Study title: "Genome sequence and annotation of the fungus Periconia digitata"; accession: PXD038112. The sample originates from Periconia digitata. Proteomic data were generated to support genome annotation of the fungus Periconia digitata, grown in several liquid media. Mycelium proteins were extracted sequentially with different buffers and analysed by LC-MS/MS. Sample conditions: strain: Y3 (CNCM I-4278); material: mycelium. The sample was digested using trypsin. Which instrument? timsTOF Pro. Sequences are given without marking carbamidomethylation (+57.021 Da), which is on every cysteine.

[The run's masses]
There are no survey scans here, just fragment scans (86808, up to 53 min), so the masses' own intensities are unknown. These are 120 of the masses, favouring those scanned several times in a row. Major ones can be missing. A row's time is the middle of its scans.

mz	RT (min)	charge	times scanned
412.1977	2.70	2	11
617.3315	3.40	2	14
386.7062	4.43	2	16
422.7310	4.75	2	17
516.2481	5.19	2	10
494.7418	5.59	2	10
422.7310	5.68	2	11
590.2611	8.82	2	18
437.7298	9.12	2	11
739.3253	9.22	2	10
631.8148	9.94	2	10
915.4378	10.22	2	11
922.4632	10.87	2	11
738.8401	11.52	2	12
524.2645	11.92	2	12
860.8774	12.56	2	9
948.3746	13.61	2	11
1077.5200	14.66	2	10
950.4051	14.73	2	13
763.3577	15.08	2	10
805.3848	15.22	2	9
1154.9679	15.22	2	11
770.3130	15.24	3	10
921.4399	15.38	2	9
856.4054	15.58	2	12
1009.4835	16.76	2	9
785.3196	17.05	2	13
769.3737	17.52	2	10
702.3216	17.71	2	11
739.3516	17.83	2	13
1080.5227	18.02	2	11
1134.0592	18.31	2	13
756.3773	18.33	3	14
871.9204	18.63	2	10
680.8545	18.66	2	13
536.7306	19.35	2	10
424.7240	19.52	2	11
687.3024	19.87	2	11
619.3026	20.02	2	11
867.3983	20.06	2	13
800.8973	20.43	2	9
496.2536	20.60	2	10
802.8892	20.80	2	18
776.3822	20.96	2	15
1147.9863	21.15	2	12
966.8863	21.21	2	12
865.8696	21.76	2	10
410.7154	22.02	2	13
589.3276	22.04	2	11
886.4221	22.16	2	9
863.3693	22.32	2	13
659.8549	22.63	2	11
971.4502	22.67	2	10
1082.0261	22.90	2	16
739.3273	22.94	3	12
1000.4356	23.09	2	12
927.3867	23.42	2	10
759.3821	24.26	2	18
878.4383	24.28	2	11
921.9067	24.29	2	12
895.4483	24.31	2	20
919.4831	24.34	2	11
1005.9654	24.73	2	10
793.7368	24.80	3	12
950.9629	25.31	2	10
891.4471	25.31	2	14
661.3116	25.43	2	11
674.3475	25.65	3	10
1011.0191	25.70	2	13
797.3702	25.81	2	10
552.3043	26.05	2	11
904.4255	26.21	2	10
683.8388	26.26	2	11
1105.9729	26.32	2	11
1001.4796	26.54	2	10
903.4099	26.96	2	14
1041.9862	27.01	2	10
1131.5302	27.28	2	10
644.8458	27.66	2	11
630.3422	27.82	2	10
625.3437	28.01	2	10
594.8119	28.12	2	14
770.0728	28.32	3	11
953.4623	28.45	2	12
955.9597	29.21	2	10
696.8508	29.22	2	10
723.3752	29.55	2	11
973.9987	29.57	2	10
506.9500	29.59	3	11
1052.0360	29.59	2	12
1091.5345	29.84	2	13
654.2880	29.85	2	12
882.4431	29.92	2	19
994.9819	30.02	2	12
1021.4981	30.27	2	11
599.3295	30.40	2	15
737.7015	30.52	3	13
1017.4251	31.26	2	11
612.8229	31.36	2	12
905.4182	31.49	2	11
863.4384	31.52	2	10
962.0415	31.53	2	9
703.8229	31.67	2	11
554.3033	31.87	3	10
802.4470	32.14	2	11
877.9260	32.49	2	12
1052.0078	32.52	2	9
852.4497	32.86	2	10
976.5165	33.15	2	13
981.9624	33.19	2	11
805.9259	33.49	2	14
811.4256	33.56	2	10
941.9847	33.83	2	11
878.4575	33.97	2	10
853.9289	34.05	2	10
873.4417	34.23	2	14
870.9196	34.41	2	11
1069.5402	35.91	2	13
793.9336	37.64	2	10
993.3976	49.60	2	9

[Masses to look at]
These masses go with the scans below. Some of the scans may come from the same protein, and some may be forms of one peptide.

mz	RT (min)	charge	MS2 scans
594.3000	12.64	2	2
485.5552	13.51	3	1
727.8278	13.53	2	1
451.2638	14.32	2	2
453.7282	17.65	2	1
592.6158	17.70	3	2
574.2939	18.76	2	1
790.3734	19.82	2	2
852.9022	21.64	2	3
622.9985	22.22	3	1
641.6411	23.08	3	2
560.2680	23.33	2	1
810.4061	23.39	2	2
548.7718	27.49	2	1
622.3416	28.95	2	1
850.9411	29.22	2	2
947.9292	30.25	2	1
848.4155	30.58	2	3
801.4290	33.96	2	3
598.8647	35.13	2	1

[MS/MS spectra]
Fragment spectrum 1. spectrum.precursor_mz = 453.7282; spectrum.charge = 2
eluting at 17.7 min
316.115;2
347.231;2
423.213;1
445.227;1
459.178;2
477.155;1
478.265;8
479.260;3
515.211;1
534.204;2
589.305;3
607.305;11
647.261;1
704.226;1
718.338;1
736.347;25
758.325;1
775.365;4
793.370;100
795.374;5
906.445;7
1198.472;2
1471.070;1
Annotated peaks: y3 at 347.23 | y4 at 478.27 | y5 at 607.31 | y6 at 736.35 | y7 at 793.37 | b6 at 647.26 | y6-H2O at 718.34 | y7-H2O at 775.37 | precursor at 906.45
Leading candidate: LGEEMSLK
Estimated probability: 99%
Source protein: guanosine-diphosphatase (PDIGIT_LOCUS14403, A0A9W4XUK6)

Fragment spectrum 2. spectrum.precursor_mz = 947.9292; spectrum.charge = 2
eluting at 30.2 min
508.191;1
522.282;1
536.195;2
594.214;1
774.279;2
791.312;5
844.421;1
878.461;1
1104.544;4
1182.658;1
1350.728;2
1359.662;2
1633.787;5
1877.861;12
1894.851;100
Annotated peaks: y4 at 522.28 | y7 at 878.46 | y9 at 1104.54 | y12 at 1359.66 | b4 at 536.20 | b7 at 791.31 | b7-NH3 at 774.28 | a4 at 508.19 | precursor at 1894.85
Leading candidate: FNNCGPTPELENEVFK
Estimated probability: 90%
Source protein: guanosine-diphosphatase (PDIGIT_LOCUS14403, A0A9W4XUK6)

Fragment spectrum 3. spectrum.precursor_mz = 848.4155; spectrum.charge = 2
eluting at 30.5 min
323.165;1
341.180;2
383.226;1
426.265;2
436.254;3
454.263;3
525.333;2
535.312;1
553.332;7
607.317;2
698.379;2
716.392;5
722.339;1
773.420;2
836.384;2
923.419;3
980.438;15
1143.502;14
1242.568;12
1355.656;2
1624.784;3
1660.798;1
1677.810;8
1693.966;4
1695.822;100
Annotated peaks: y5 at 607.32 | y6 at 722.34 | y7 at 836.38 | y8 at 923.42 | y9 at 980.44 | y10 at 1143.50 | y11 at 1242.57 | y12 at 1355.66 | y15 at 1624.78 | b4 at 341.18 | b5 at 454.26 | b6 at 553.33 | b7 at 716.39 | b8 at 773.42 | b5-H2O at 436.25 | b7-H2O at 698.38 | a6 at 525.33 | precursor at 1695.82 | internal-PATI at 383.23
Leading candidate: APATIVYGSNDLGFDR
Estimated probability: 99%
Source protein: AB hydrolase-1 domain-containing protein (PDIGIT_LOCUS6891, A0A9W4UCT0)

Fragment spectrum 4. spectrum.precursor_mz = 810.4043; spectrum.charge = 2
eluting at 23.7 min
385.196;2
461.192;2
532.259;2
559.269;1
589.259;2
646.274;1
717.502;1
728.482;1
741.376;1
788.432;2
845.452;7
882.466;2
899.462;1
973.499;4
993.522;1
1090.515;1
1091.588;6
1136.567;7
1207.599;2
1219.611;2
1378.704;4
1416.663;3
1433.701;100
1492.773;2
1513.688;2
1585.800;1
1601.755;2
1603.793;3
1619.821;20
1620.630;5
Annotated peaks: y7 at 788.43 | y8 at 845.45 | y9 at 973.50 | y10 at 1136.57 | y11 at 1207.60 | y13 at 1433.70 | y13-NH3 at 1416.66 | internal-PEAYQ at 589.26 | internal-PEAYQG at 646.27
Leading candidate: SVPEAYQGCTPIAVK
Estimated probability: 90%
Source protein: guanosine-diphosphatase (PDIGIT_LOCUS14403, A0A9W4XUK6)

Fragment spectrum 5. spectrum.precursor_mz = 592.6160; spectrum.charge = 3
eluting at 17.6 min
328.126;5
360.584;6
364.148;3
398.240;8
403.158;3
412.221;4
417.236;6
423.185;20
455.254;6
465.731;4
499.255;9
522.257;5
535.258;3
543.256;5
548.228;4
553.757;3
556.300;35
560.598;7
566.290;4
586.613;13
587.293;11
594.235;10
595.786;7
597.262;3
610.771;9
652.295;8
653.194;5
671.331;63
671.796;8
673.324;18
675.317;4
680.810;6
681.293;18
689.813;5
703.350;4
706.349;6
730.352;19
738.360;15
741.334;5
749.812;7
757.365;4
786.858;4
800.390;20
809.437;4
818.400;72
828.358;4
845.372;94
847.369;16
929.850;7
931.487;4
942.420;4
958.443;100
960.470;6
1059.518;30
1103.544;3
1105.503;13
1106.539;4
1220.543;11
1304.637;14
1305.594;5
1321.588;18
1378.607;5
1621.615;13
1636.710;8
Annotated peaks: y4 at 398.24 | y5 at 455.25 | y6 at 556.30 | y7 at 671.33 | y8 at 818.40 | y9 at 931.49 | y11 at 1103.54 | y12^2 at 595.79 | b4 at 412.22 | b5 at 499.26 | b7 at 673.32 | b8 at 730.35 | b9 at 845.37 | b9^2 at 423.19 | b10 at 958.44 | b11 at 1105.50 | b12 at 1220.54 | b12^2 at 610.77 | b13 at 1321.59 | b14 at 1378.61 | b14^2 at 689.81 | b16^2 at 786.86 | y8-H2O at 800.39 | y11-H2O^2 at 543.26 | b9-NH3 at 828.36 | b13-H2O^2 at 652.30 | b14-H2O^2 at 680.81 | b14-NH3^2 at 681.29 | precursor-H2O^3 at 586.61 | internal-FDT at 364.15
Leading candidate: RPGTSSSGDLFDTGPPGK
Estimated probability: 99%
Source protein: AB hydrolase-1 domain-containing protein (PDIGIT_LOCUS6891, A0A9W4UCT0)

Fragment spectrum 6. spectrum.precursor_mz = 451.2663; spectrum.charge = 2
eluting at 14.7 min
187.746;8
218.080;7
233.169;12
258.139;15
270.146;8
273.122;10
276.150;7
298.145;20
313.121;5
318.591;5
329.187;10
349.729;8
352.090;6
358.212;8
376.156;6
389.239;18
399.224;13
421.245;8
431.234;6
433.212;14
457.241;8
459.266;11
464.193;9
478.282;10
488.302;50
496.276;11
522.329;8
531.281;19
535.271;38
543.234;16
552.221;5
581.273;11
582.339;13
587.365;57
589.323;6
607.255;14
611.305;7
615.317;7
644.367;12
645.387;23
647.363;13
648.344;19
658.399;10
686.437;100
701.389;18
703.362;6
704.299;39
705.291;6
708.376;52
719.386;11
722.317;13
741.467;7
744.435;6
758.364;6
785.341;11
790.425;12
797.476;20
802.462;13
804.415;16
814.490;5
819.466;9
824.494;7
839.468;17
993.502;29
Annotated peaks: y2 at 276.15 | y3 at 389.24 | y4 at 488.30 | y5 at 587.37 | y6 at 686.44 | y7 at 814.49 | y2-H2O at 258.14 | y7-NH3 at 797.48 | b5-NH3 at 496.28
Leading candidate: SQVVVLEK
Estimated probability: 98%
Source protein: AB hydrolase-1 domain-containing protein (PDIGIT_LOCUS6891, A0A9W4UCT0)

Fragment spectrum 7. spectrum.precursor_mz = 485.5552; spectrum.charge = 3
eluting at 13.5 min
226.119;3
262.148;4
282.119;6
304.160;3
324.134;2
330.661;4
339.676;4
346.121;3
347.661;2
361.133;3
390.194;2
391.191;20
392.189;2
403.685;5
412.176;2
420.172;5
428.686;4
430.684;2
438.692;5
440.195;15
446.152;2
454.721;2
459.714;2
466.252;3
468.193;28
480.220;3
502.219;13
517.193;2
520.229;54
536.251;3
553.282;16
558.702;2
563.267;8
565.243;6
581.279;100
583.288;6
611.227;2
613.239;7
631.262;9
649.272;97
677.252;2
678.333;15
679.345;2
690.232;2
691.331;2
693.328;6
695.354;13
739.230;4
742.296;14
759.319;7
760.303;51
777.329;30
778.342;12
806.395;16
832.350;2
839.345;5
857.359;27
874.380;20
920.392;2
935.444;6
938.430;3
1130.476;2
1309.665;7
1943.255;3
Annotated peaks: y2 at 262.15 | y3 at 391.19 | y4 at 520.23 | y5 at 649.27 | y6 at 777.33 | y7 at 874.38 | b3 at 282.12 | b4 at 468.19 | b5 at 581.28 | b6 at 678.33 | b6^2 at 339.68 | b7 at 806.40 | b8 at 935.44 | y4-H2O at 502.22 | y5-H2O at 631.26 | y6-H2O at 759.32 | y6-NH3 at 760.30 | y7-NH3 at 857.36 | y7-H2O^2 at 428.69 | b5-H2O at 563.27 | b6-H2O^2 at 330.66 | b8-NH3^2 at 459.71 | a5 at 553.28 | internal-PQ at 226.12 | internal-EES at 346.12 | internal-PQEEE at 613.24
Leading candidate: SGHWLPQEEESR
Estimated probability: 99%
Source protein: AB hydrolase-1 domain-containing protein (PDIGIT_LOCUS6891, A0A9W4UCT0)

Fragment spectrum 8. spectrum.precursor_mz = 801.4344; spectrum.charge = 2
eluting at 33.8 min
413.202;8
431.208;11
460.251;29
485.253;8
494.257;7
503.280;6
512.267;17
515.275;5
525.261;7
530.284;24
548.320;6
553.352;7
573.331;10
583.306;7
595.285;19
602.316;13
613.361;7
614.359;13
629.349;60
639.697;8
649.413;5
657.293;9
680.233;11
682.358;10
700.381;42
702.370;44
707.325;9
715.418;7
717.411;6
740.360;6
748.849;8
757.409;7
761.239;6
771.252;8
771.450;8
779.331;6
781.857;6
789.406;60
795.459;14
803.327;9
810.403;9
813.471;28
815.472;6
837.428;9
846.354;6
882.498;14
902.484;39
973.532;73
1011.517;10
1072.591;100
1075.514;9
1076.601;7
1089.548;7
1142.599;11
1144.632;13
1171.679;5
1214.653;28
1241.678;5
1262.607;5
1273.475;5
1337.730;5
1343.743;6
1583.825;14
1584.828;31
Annotated peaks: y4 at 460.25 | y5 at 573.33 | y6 at 702.37 | y7 at 789.41 | y8 at 902.48 | y9 at 973.53 | y10 at 1072.59 | y11 at 1171.68 | b4 at 431.21 | b5 at 530.28 | b6 at 629.35 | b7 at 700.38 | b8 at 813.47 | b4-H2O at 413.20 | b5-H2O at 512.27 | b8-H2O at 795.46 | b9-H2O at 882.50 | b10-H2O at 1011.52
Leading candidate: SIETVVALSEIPTSR
Estimated probability: 99%
Source protein: AB hydrolase-1 domain-containing protein (PDIGIT_LOCUS6891, A0A9W4UCT0)

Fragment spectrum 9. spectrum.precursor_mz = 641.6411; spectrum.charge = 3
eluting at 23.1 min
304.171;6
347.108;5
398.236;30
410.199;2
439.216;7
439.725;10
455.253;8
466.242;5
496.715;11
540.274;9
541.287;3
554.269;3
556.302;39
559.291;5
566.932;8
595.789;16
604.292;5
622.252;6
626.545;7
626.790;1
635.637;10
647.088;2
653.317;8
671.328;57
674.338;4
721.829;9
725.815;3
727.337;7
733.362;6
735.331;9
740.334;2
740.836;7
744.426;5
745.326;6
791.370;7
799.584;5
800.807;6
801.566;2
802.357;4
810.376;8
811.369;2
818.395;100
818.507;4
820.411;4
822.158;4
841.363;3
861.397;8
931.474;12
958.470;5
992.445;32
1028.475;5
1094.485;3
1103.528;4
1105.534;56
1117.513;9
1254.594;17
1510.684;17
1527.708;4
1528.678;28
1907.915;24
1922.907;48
Relative to scan 5, the neutral mass is about 147.08 Da heavier. Shared peaks include scan 5's y4, y5, y6, y7, y8, y9, y11 and y12^2. Shifted by that mass, divided by the ion's charge: scan 5's b4 to 559.29 (b5 here), b7 to 820.41 (b8 here), b9 to 992.45 (b10 here), b9^2 to 496.72 (b10^2 here), b10 to 1105.53 (b11 here).
Annotated peaks: y4 at 398.24 | y5 at 455.25 | y6 at 556.30 | y7 at 671.33 | y8 at 818.40 | y9 at 931.47 | y9^2 at 466.24 | y11 at 1103.53 | y12^2 at 595.79 | y17^2 at 810.38 | b2 at 304.17 | b5 at 559.29 | b7 at 733.36 | b8 at 820.41 | b9^2 at 439.22 | b10 at 992.45 | b10^2 at 496.72 | b11 at 1105.53 | b12^2 at 626.79 | y7-H2O at 653.32 | y10-H2O at 1028.48 | b5-H2O at 541.29 | b14-H2O^2 at 725.82 | precursor-H2O^3 at 635.64 | precursor at 1922.91
Leading candidate: FRPGTSSSGDLFDTGPPGK
Estimated probability: 99%
Source protein: AB hydrolase-1 domain-containing protein (PDIGIT_LOCUS6891, A0A9W4UCT0)

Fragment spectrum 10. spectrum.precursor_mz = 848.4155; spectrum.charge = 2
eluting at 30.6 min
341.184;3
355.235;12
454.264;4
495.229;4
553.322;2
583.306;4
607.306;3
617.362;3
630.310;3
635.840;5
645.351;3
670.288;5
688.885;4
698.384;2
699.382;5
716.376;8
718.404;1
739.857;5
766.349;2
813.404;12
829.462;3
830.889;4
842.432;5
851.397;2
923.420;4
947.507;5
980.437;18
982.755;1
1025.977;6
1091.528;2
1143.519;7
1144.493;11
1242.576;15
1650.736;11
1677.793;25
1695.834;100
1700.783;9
Same precursor as scan 3 and at about the same time. Shared peaks include scan 3's b4, b5, y8, y9, y10 and y11.
Annotated peaks: y8 at 923.42 | y9 at 980.44 | y10 at 1143.52 | y11 at 1242.58 | b4 at 341.18 | b5 at 454.26 | b7-H2O at 698.38 | b9-H2O at 842.43 | precursor at 1695.83
Leading candidate: APATIVYGSNDLGFDR
Estimated probability: 90%
Source protein: AB hydrolase-1 domain-containing protein (PDIGIT_LOCUS6891, A0A9W4UCT0)

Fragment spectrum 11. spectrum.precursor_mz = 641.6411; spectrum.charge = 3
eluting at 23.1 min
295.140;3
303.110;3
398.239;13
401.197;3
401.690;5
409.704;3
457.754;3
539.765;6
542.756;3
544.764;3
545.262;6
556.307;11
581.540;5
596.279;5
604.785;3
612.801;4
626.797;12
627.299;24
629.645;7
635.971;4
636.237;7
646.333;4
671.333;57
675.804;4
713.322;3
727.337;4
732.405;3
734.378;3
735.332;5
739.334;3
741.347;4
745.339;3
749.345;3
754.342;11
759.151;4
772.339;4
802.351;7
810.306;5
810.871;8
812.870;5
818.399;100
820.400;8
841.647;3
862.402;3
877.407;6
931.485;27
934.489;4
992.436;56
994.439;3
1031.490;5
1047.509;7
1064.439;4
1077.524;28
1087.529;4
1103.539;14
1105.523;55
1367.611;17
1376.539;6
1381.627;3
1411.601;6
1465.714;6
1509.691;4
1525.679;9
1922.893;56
Same precursor as scan 9 and at about the same time. Shared peaks include that scan's b11, b12^2, y4, y6, y7, y8, y9 and y11.
Annotated peaks: y4 at 398.24 | y6 at 556.31 | y7 at 671.33 | y8 at 818.40 | y8^2 at 409.70 | y9 at 931.49 | y11 at 1103.54 | b6 at 646.33 | b8 at 820.40 | b9 at 877.41 | b10 at 992.44 | b11 at 1105.52 | b12^2 at 626.80 | b13 at 1367.61 | b15 at 1525.68 | y8-NH3^2 at 401.20 | b8-H2O^2 at 401.69 | b11-H2O at 1087.53 | b13-NH3^2 at 675.80 | b15-H2O^2 at 754.34 | a11 at 1077.52 | precursor-NH3^3 at 635.97
Leading candidate: FRPGTSSSGDLFDTGPPGK
Estimated probability: 90%
Source protein: AB hydrolase-1 domain-containing protein (PDIGIT_LOCUS6891, A0A9W4UCT0)

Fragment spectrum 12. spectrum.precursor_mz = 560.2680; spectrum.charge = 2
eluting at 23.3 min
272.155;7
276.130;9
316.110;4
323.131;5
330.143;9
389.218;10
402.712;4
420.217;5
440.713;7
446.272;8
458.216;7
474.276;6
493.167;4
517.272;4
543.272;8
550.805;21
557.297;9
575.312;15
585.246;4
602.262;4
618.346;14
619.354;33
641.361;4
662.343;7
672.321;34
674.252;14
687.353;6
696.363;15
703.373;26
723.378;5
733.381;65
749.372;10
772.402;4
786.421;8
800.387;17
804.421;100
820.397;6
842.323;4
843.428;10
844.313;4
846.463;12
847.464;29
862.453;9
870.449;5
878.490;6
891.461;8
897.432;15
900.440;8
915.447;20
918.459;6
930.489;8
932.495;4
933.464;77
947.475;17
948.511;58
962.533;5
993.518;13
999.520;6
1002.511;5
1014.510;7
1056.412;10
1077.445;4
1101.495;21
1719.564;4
Annotated peaks: y3 at 446.27 | y4 at 575.31 | y5 at 703.37 | y6 at 804.42 | y6^2 at 402.71 | y7 at 933.46 | b3 at 316.11 | b6 at 674.25 | y4-H2O at 557.30 | y6-H2O at 786.42 | y7-H2O at 915.45 | b7-H2O at 842.32
Leading candidate: DAETQEWLK
Estimated probability: 99%
Source protein: guanosine-diphosphatase (PDIGIT_LOCUS14403, A0A9W4XUK6)

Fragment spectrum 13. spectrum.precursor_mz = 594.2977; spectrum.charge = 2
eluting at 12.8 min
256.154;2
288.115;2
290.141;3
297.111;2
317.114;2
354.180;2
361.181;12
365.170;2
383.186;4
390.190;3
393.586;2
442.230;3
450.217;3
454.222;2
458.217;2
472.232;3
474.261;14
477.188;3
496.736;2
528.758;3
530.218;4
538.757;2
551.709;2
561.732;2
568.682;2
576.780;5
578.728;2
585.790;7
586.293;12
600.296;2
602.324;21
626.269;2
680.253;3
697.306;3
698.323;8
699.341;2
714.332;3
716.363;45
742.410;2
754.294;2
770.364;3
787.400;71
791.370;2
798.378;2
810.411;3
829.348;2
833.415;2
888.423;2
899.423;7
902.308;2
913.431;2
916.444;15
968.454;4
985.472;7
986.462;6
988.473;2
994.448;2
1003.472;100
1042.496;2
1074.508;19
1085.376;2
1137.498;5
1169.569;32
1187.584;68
Annotated peaks: y2 at 290.14 | y3 at 361.18 | y4 at 474.26 | y5 at 602.32 | y6 at 716.36 | y7 at 787.40 | y8 at 916.44 | y9 at 1003.47 | y10 at 1074.51 | b5 at 472.23 | b6 at 586.29 | b7 at 714.33 | y6-NH3 at 699.34 | y7-NH3 at 770.36 | y8-NH3 at 899.42 | y8-NH3^2 at 450.22 | y9-H2O at 985.47 | y9-NH3 at 986.46 | y10-H2O^2 at 528.76 | b4-H2O at 383.19 | b5-H2O at 454.22 | b7-NH3 at 697.31 | b8-NH3 at 810.41 | precursor-NH3^2 at 585.79 | precursor at 1187.58 | internal-ASE at 288.12
Leading candidate: LASEANQLADR
Estimated probability: 99%
Source protein: AB hydrolase-1 domain-containing protein (PDIGIT_LOCUS6891, A0A9W4UCT0)

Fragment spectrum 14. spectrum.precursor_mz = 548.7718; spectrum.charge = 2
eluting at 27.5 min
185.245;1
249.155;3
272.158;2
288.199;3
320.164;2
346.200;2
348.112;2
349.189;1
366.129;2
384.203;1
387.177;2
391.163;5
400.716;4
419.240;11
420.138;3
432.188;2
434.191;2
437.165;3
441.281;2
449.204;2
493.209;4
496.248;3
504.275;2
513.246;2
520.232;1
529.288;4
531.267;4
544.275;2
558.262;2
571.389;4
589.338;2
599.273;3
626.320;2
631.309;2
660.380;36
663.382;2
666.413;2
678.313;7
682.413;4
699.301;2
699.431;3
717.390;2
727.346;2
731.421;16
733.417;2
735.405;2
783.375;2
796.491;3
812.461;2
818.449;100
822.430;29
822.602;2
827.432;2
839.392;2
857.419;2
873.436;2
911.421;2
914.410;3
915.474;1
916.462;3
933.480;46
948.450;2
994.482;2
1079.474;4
Annotated peaks: y2 at 288.20 | y3 at 419.24 | y5 at 660.38 | y6 at 731.42 | y7 at 818.45 | y8 at 933.48 | b3 at 366.13 | b4 at 437.17 | b6 at 678.31 | y4-H2O at 529.29 | y8-H2O at 915.47 | y8-NH3 at 916.46 | internal-SAL at 272.16
Leading candidate: YDSALQMLR
Estimated probability: 99%
Source protein: AB hydrolase-1 domain-containing protein (PDIGIT_LOCUS6891, A0A9W4UCT0)

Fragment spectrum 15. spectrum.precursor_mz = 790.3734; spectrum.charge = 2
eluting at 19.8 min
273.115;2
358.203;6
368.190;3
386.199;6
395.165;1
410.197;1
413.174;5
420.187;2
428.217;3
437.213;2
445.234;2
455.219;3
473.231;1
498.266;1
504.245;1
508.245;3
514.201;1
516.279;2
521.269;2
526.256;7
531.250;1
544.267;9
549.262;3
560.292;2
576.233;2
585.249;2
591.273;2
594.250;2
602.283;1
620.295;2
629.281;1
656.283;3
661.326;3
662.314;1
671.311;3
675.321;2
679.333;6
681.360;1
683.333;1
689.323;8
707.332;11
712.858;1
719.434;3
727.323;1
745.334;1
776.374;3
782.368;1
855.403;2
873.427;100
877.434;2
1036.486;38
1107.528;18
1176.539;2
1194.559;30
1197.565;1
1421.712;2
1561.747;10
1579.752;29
Annotated peaks: y6 at 560.29 | y7 at 675.32 | y8 at 776.37 | y9 at 873.43 | y9^2 at 437.21 | y10 at 1036.49 | y11 at 1107.53 | y12 at 1194.56 | b4 at 273.12 | b5 at 386.20 | b6 at 473.23 | b7 at 544.27 | b8 at 707.33 | y9-H2O at 855.40 | y9-H2O^2 at 428.22 | y12-H2O at 1176.54 | b5-H2O at 368.19 | b6-H2O at 455.22 | b7-H2O at 526.26 | b8-H2O at 689.32 | a5 at 358.20 | a6 at 445.23 | a8 at 679.33 | precursor at 1579.75 | internal-PTDAEA at 585.25
Leading candidate: SAGGLSAYPTDAEAAAK
Estimated probability: 99%
Source protein: guanosine-diphosphatase (PDIGIT_LOCUS14403, A0A9W4XUK6)

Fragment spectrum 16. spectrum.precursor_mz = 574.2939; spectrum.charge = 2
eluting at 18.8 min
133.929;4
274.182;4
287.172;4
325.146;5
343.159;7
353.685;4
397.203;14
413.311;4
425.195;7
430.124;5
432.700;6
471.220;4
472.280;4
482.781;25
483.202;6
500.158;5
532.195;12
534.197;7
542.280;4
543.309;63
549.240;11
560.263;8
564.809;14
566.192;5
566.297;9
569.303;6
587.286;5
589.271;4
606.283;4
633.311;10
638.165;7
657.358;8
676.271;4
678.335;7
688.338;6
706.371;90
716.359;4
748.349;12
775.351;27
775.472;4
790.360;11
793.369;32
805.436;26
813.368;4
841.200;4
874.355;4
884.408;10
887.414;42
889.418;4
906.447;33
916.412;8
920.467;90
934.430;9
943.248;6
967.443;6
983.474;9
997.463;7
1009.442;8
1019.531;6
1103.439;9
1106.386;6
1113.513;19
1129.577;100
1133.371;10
Annotated peaks: y5 at 543.31 | y6 at 706.37 | y6^2 at 353.69 | y7 at 805.44 | y8 at 920.47 | y9 at 1019.53 | b3 at 343.16 | b3-H2O at 325.15 | b4-NH3 at 425.20 | b7-H2O at 813.37 | b8-H2O at 884.41 | b9-H2O at 983.47 | internal-PEAV at 397.20
Leading candidate: QVDVYPEAVK
Estimated probability: 99%
Source protein: AB hydrolase-1 domain-containing protein (PDIGIT_LOCUS6891, A0A9W4UCT0)

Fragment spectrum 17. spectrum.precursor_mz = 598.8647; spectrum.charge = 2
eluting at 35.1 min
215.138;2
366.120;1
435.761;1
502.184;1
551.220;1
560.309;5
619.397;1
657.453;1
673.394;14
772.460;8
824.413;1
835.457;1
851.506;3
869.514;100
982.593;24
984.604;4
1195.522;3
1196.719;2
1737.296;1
Annotated peaks: y5 at 560.31 | y6 at 673.39 | y7 at 772.46 | y8 at 869.51 | y9 at 982.59 | b2 at 215.14 | y8-H2O at 851.51 | precursor at 1196.72
Leading candidate: TILPVLSQIGR
Estimated probability: 99%
Source protein: AB hydrolase-1 domain-containing protein (PDIGIT_LOCUS6891, A0A9W4UCT0)

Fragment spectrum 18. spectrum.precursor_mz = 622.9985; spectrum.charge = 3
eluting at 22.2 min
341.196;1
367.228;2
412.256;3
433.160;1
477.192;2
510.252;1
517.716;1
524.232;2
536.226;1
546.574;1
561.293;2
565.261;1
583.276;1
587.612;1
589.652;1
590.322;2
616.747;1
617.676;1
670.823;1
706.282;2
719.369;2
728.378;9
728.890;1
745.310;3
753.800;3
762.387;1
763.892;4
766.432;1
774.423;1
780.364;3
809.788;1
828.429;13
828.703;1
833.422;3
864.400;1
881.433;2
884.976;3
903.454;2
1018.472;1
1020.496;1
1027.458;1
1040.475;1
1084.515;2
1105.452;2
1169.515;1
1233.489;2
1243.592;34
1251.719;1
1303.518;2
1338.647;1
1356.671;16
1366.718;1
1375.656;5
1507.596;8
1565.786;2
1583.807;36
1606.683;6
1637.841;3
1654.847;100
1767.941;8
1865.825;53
Annotated peaks: y8 at 881.43 | y9 at 1018.47 | y11 at 1243.59 | y12 at 1356.67 | y13^2 at 728.38 | y14^2 at 763.89 | y15 at 1583.81 | y16 at 1654.85 | y17 at 1767.94 | b5 at 412.26 | y7-H2O at 762.39 | y8-NH3 at 864.40 | y10-NH3^2 at 565.26 | y12-H2O at 1338.65 | y13-H2O^2 at 719.37 | y15-H2O at 1565.79 | y16-NH3 at 1637.84
Leading candidate: VIAGAVIPQHTYDNAVAK
Estimated probability: 90%
Source protein: AB hydrolase-1 domain-containing protein (PDIGIT_LOCUS6891, A0A9W4UCT0)

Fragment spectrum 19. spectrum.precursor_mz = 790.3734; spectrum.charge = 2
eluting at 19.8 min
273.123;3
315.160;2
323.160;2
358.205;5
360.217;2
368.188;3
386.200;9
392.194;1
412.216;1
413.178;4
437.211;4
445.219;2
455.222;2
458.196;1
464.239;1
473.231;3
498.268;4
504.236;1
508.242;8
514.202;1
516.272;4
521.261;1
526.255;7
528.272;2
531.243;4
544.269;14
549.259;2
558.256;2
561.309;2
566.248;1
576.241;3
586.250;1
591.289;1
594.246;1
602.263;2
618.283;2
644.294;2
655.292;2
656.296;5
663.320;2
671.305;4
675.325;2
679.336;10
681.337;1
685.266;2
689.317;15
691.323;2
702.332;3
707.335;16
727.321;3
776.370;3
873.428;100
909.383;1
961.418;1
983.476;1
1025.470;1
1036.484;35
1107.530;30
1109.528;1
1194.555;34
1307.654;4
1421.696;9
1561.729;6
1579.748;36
The same precursor as scan 15 and at about the same time. Recurring here: that scan's b8, y7, y8, y9, y9^2, y10, y11 and y12.
Annotated peaks: y4 at 360.22 | y7 at 675.33 | y8 at 776.37 | y9 at 873.43 | y9^2 at 437.21 | y10 at 1036.48 | y11 at 1107.53 | y12 at 1194.56 | y13 at 1307.65 | y15 at 1421.70 | b4 at 273.12 | b5 at 386.20 | b6 at 473.23 | b7 at 544.27 | b8 at 707.34 | y15-H2O^2 at 702.33 | b5-H2O at 368.19 | b6-H2O at 455.22 | b7-H2O at 526.26 | b8-H2O at 689.32 | a5 at 358.21 | a7 at 516.27 | a8 at 679.34 | precursor at 1579.75
Leading candidate: SAGGLSAYPTDAEAAAK
Estimated probability: 99%
Source protein: guanosine-diphosphatase (PDIGIT_LOCUS14403, A0A9W4XUK6)

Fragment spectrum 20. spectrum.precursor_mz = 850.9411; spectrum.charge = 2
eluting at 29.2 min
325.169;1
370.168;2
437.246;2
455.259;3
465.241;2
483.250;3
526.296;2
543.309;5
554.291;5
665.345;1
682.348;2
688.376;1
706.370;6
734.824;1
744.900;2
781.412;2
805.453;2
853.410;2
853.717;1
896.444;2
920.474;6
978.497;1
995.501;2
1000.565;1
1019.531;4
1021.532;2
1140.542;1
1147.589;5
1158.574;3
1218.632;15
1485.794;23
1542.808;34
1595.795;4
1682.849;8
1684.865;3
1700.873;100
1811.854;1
Relative to scan 16, the neutral mass is about 553.29 Da heavier. The peaks in common include scan 16's y5, y6, y7, y8 and y9. Shifted by that mass: scan 16's b3 to 896.44 (b10 here).
Annotated peaks: y5 at 543.31 | y6 at 706.37 | y7 at 805.45 | y8 at 920.47 | y9 at 1019.53 | y10 at 1147.59 | y11 at 1218.63 | y14 at 1485.79 | y15 at 1542.81 | b5 at 370.17 | b6 at 483.25 | b7 at 554.29 | b8 at 682.35 | b9 at 781.41 | b10 at 896.44 | b11 at 995.50 | b12 at 1158.57 | y5-NH3 at 526.30 | y6-H2O at 688.38 | b6-H2O at 465.24 | b11-NH3 at 978.50 | b12-H2O at 1140.54 | a6 at 455.26 | precursor at 1700.87
Leading candidate: SAGPGIAQVDVYPEAVK
Estimated probability: 99%
Source protein: AB hydrolase-1 domain-containing protein (PDIGIT_LOCUS6891, A0A9W4UCT0)

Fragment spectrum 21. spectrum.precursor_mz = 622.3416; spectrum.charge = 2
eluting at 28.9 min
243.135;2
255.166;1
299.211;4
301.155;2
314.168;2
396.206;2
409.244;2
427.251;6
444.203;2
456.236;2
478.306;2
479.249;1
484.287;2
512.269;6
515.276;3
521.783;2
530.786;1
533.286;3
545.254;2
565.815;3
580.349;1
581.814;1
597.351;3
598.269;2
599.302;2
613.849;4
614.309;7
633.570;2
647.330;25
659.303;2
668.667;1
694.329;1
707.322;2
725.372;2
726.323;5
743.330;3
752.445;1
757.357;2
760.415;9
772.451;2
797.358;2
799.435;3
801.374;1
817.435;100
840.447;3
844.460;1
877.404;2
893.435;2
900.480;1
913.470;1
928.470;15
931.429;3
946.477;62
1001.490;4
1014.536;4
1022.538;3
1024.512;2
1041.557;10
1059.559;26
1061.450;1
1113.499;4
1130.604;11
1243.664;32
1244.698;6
Annotated peaks: y5 at 533.29 | y6 at 647.33 | y7 at 760.42 | y8 at 817.44 | y9 at 946.48 | y10 at 1059.56 | y11 at 1130.60 | b4 at 427.25 | b6 at 597.35 | b8 at 840.45 | y5-H2O at 515.28 | y9-H2O at 928.47 | y10-H2O at 1041.56 | b4-H2O at 409.24 | b10-H2O at 1022.54 | internal-ALE at 314.17 | internal-INES at 444.20
Leading candidate: LALEGINESLGK
Estimated probability: 99%
Source protein: AB hydrolase-1 domain-containing protein (PDIGIT_LOCUS6891, A0A9W4UCT0)

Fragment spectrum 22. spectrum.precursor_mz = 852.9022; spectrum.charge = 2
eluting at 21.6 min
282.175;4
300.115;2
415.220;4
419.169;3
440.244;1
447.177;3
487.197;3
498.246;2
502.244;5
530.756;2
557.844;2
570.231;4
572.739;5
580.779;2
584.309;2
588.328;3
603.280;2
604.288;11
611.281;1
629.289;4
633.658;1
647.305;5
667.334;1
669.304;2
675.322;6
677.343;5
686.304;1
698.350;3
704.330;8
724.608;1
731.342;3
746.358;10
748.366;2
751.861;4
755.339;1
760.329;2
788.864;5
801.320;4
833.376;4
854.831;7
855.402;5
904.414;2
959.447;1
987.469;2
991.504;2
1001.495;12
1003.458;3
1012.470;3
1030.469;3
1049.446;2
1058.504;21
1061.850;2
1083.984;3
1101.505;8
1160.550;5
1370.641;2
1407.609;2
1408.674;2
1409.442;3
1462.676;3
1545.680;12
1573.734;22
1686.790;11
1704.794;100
Annotated peaks: y5 at 604.29 | y6 at 675.32 | y7 at 746.36 | y9 at 904.41 | y10 at 1001.50 | y11 at 1058.50 | b4 at 415.22 | b6 at 647.31 | b7 at 704.33 | b10 at 959.45 | b11 at 1030.47 | b12 at 1101.51 | b15 at 1370.64 | y3-NH3 at 419.17 | b6-H2O at 629.29 | b9-NH3 at 855.40 | b11-H2O at 1012.47 | precursor at 1704.79
Leading candidate: VTVN[Deamidated]MTGPASAAPATCR
Estimated probability: 95%
Source protein: guanosine-diphosphatase (PDIGIT_LOCUS14403, A0A9W4XUK6)

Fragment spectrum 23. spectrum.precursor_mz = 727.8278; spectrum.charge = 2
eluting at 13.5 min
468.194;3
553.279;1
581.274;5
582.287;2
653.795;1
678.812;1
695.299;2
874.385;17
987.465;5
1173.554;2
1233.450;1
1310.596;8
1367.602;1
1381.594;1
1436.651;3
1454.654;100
The same neutral mass as scan 7, at another charge and at about the same time. Recurring here: that scan's b4, b5 and y7.
Annotated peaks: y7 at 874.39 | y8 at 987.47 | y9 at 1173.55 | y10 at 1310.60 | y11 at 1367.60 | b4 at 468.19 | b5 at 581.27 | a5 at 553.28 | precursor at 1454.65
Leading candidate: SGHWLPQEEESR
Estimated probability: 90%
Source protein: AB hydrolase-1 domain-containing protein (PDIGIT_LOCUS6891, A0A9W4UCT0)

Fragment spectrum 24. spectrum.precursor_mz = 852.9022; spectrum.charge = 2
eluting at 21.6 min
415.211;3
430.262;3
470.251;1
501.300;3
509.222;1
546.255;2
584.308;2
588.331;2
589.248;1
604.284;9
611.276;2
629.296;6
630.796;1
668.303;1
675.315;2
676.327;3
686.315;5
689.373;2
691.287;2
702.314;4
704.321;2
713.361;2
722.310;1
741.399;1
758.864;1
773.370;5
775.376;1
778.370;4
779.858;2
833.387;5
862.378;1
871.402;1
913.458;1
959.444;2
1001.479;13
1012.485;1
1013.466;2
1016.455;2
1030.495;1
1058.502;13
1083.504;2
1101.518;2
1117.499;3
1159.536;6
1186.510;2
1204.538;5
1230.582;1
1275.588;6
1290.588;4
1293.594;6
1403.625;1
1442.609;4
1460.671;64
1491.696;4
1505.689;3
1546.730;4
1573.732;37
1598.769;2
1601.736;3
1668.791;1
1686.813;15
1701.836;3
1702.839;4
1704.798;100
Same precursor as scan 22 and at about the same time. Shared peaks include scan 22's b4, b7, b10, b12, y5, y6, y10 and y11.
Annotated peaks: y5 at 604.28 | y6 at 675.32 | y8 at 833.39 | y10 at 1001.48 | y11 at 1058.50 | y12 at 1159.54 | y13 at 1290.59 | b4 at 415.21 | b5 at 546.26 | b7 at 704.32 | b10 at 959.44 | b11 at 1030.50 | b12 at 1101.52 | b6-H2O at 629.30 | b7-H2O at 686.32 | b11-H2O at 1012.49 | b11-NH3 at 1013.47 | b12-H2O at 1083.50 | a7 at 676.33 | precursor at 1704.80
Leading candidate: VTVN[Deamidated]MTGPASAAPATCR
Estimated probability: 95%
Source protein: guanosine-diphosphatase (PDIGIT_LOCUS14403, A0A9W4XUK6)

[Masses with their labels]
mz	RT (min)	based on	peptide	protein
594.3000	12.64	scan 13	LASEANQLADR	AB hydrolase-1 domain-containing protein (A0A9W4UCT0)
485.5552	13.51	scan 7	SGHWLPQEEESR	AB hydrolase-1 domain-containing protein (A0A9W4UCT0)
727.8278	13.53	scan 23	SGHWLPQEEESR	AB hydrolase-1 domain-containing protein (A0A9W4UCT0)
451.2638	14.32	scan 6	SQVVVLEK	AB hydrolase-1 domain-containing protein (A0A9W4UCT0)
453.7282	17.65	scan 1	LGEEMSLK	guanosine-diphosphatase (A0A9W4XUK6)
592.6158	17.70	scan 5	RPGTSSSGDLFDTGPPGK	AB hydrolase-1 domain-containing protein (A0A9W4UCT0)
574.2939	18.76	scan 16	QVDVYPEAVK	AB hydrolase-1 domain-containing protein (A0A9W4UCT0)
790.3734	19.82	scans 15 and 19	SAGGLSAYPTDAEAAAK	guanosine-diphosphatase (A0A9W4XUK6)
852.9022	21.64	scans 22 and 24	VTVN[Deamidated]MTGPASAAPATCR	guanosine-diphosphatase (A0A9W4XUK6)
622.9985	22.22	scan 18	VIAGAVIPQHTYDNAVAK	AB hydrolase-1 domain-containing protein (A0A9W4UCT0)
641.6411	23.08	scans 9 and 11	FRPGTSSSGDLFDTGPPGK	AB hydrolase-1 domain-containing protein (A0A9W4UCT0)
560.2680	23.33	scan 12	DAETQEWLK	guanosine-diphosphatase (A0A9W4XUK6)
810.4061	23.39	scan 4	SVPEAYQGCTPIAVK	guanosine-diphosphatase (A0A9W4XUK6)
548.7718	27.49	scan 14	YDSALQMLR	AB hydrolase-1 domain-containing protein (A0A9W4UCT0)
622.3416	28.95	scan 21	LALEGINESLGK	AB hydrolase-1 domain-containing protein (A0A9W4UCT0)
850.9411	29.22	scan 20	SAGPGIAQVDVYPEAVK	AB hydrolase-1 domain-containing protein (A0A9W4UCT0)
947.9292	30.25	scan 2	FNNCGPTPELENEVFK	guanosine-diphosphatase (A0A9W4XUK6)
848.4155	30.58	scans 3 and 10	APATIVYGSNDLGFDR	AB hydrolase-1 domain-containing protein (A0A9W4UCT0)
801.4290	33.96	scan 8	SIETVVALSEIPTSR	AB hydrolase-1 domain-containing protein (A0A9W4UCT0)
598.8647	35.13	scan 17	TILPVLSQIGR	AB hydrolase-1 domain-containing protein (A0A9W4UCT0)

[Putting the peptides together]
- Scans 1, 2, 4, 12, 15, 19, 22 and 24: 6 peptides of guanosine-diphosphatase (PDIGIT_LOCUS14403, A0A9W4XUK6). These scans cover residues 160-175, 180-196, 208-222, 230-237, 373-381 and 411-427 of its 580 residues.
- Scans 3, 5, 6, 7, 8, 9, 10, 11, 13, 14, 16, 17, 18, 20, 21 and 23: 13 peptides of AB hydrolase-1 domain-containing protein (PDIGIT_LOCUS6891, A0A9W4UCT0). These scans cover residues 188-198, 200-226, 245-255, 314-330, 357-390, 393-408, 410-421 and 423-442 of its 475 residues.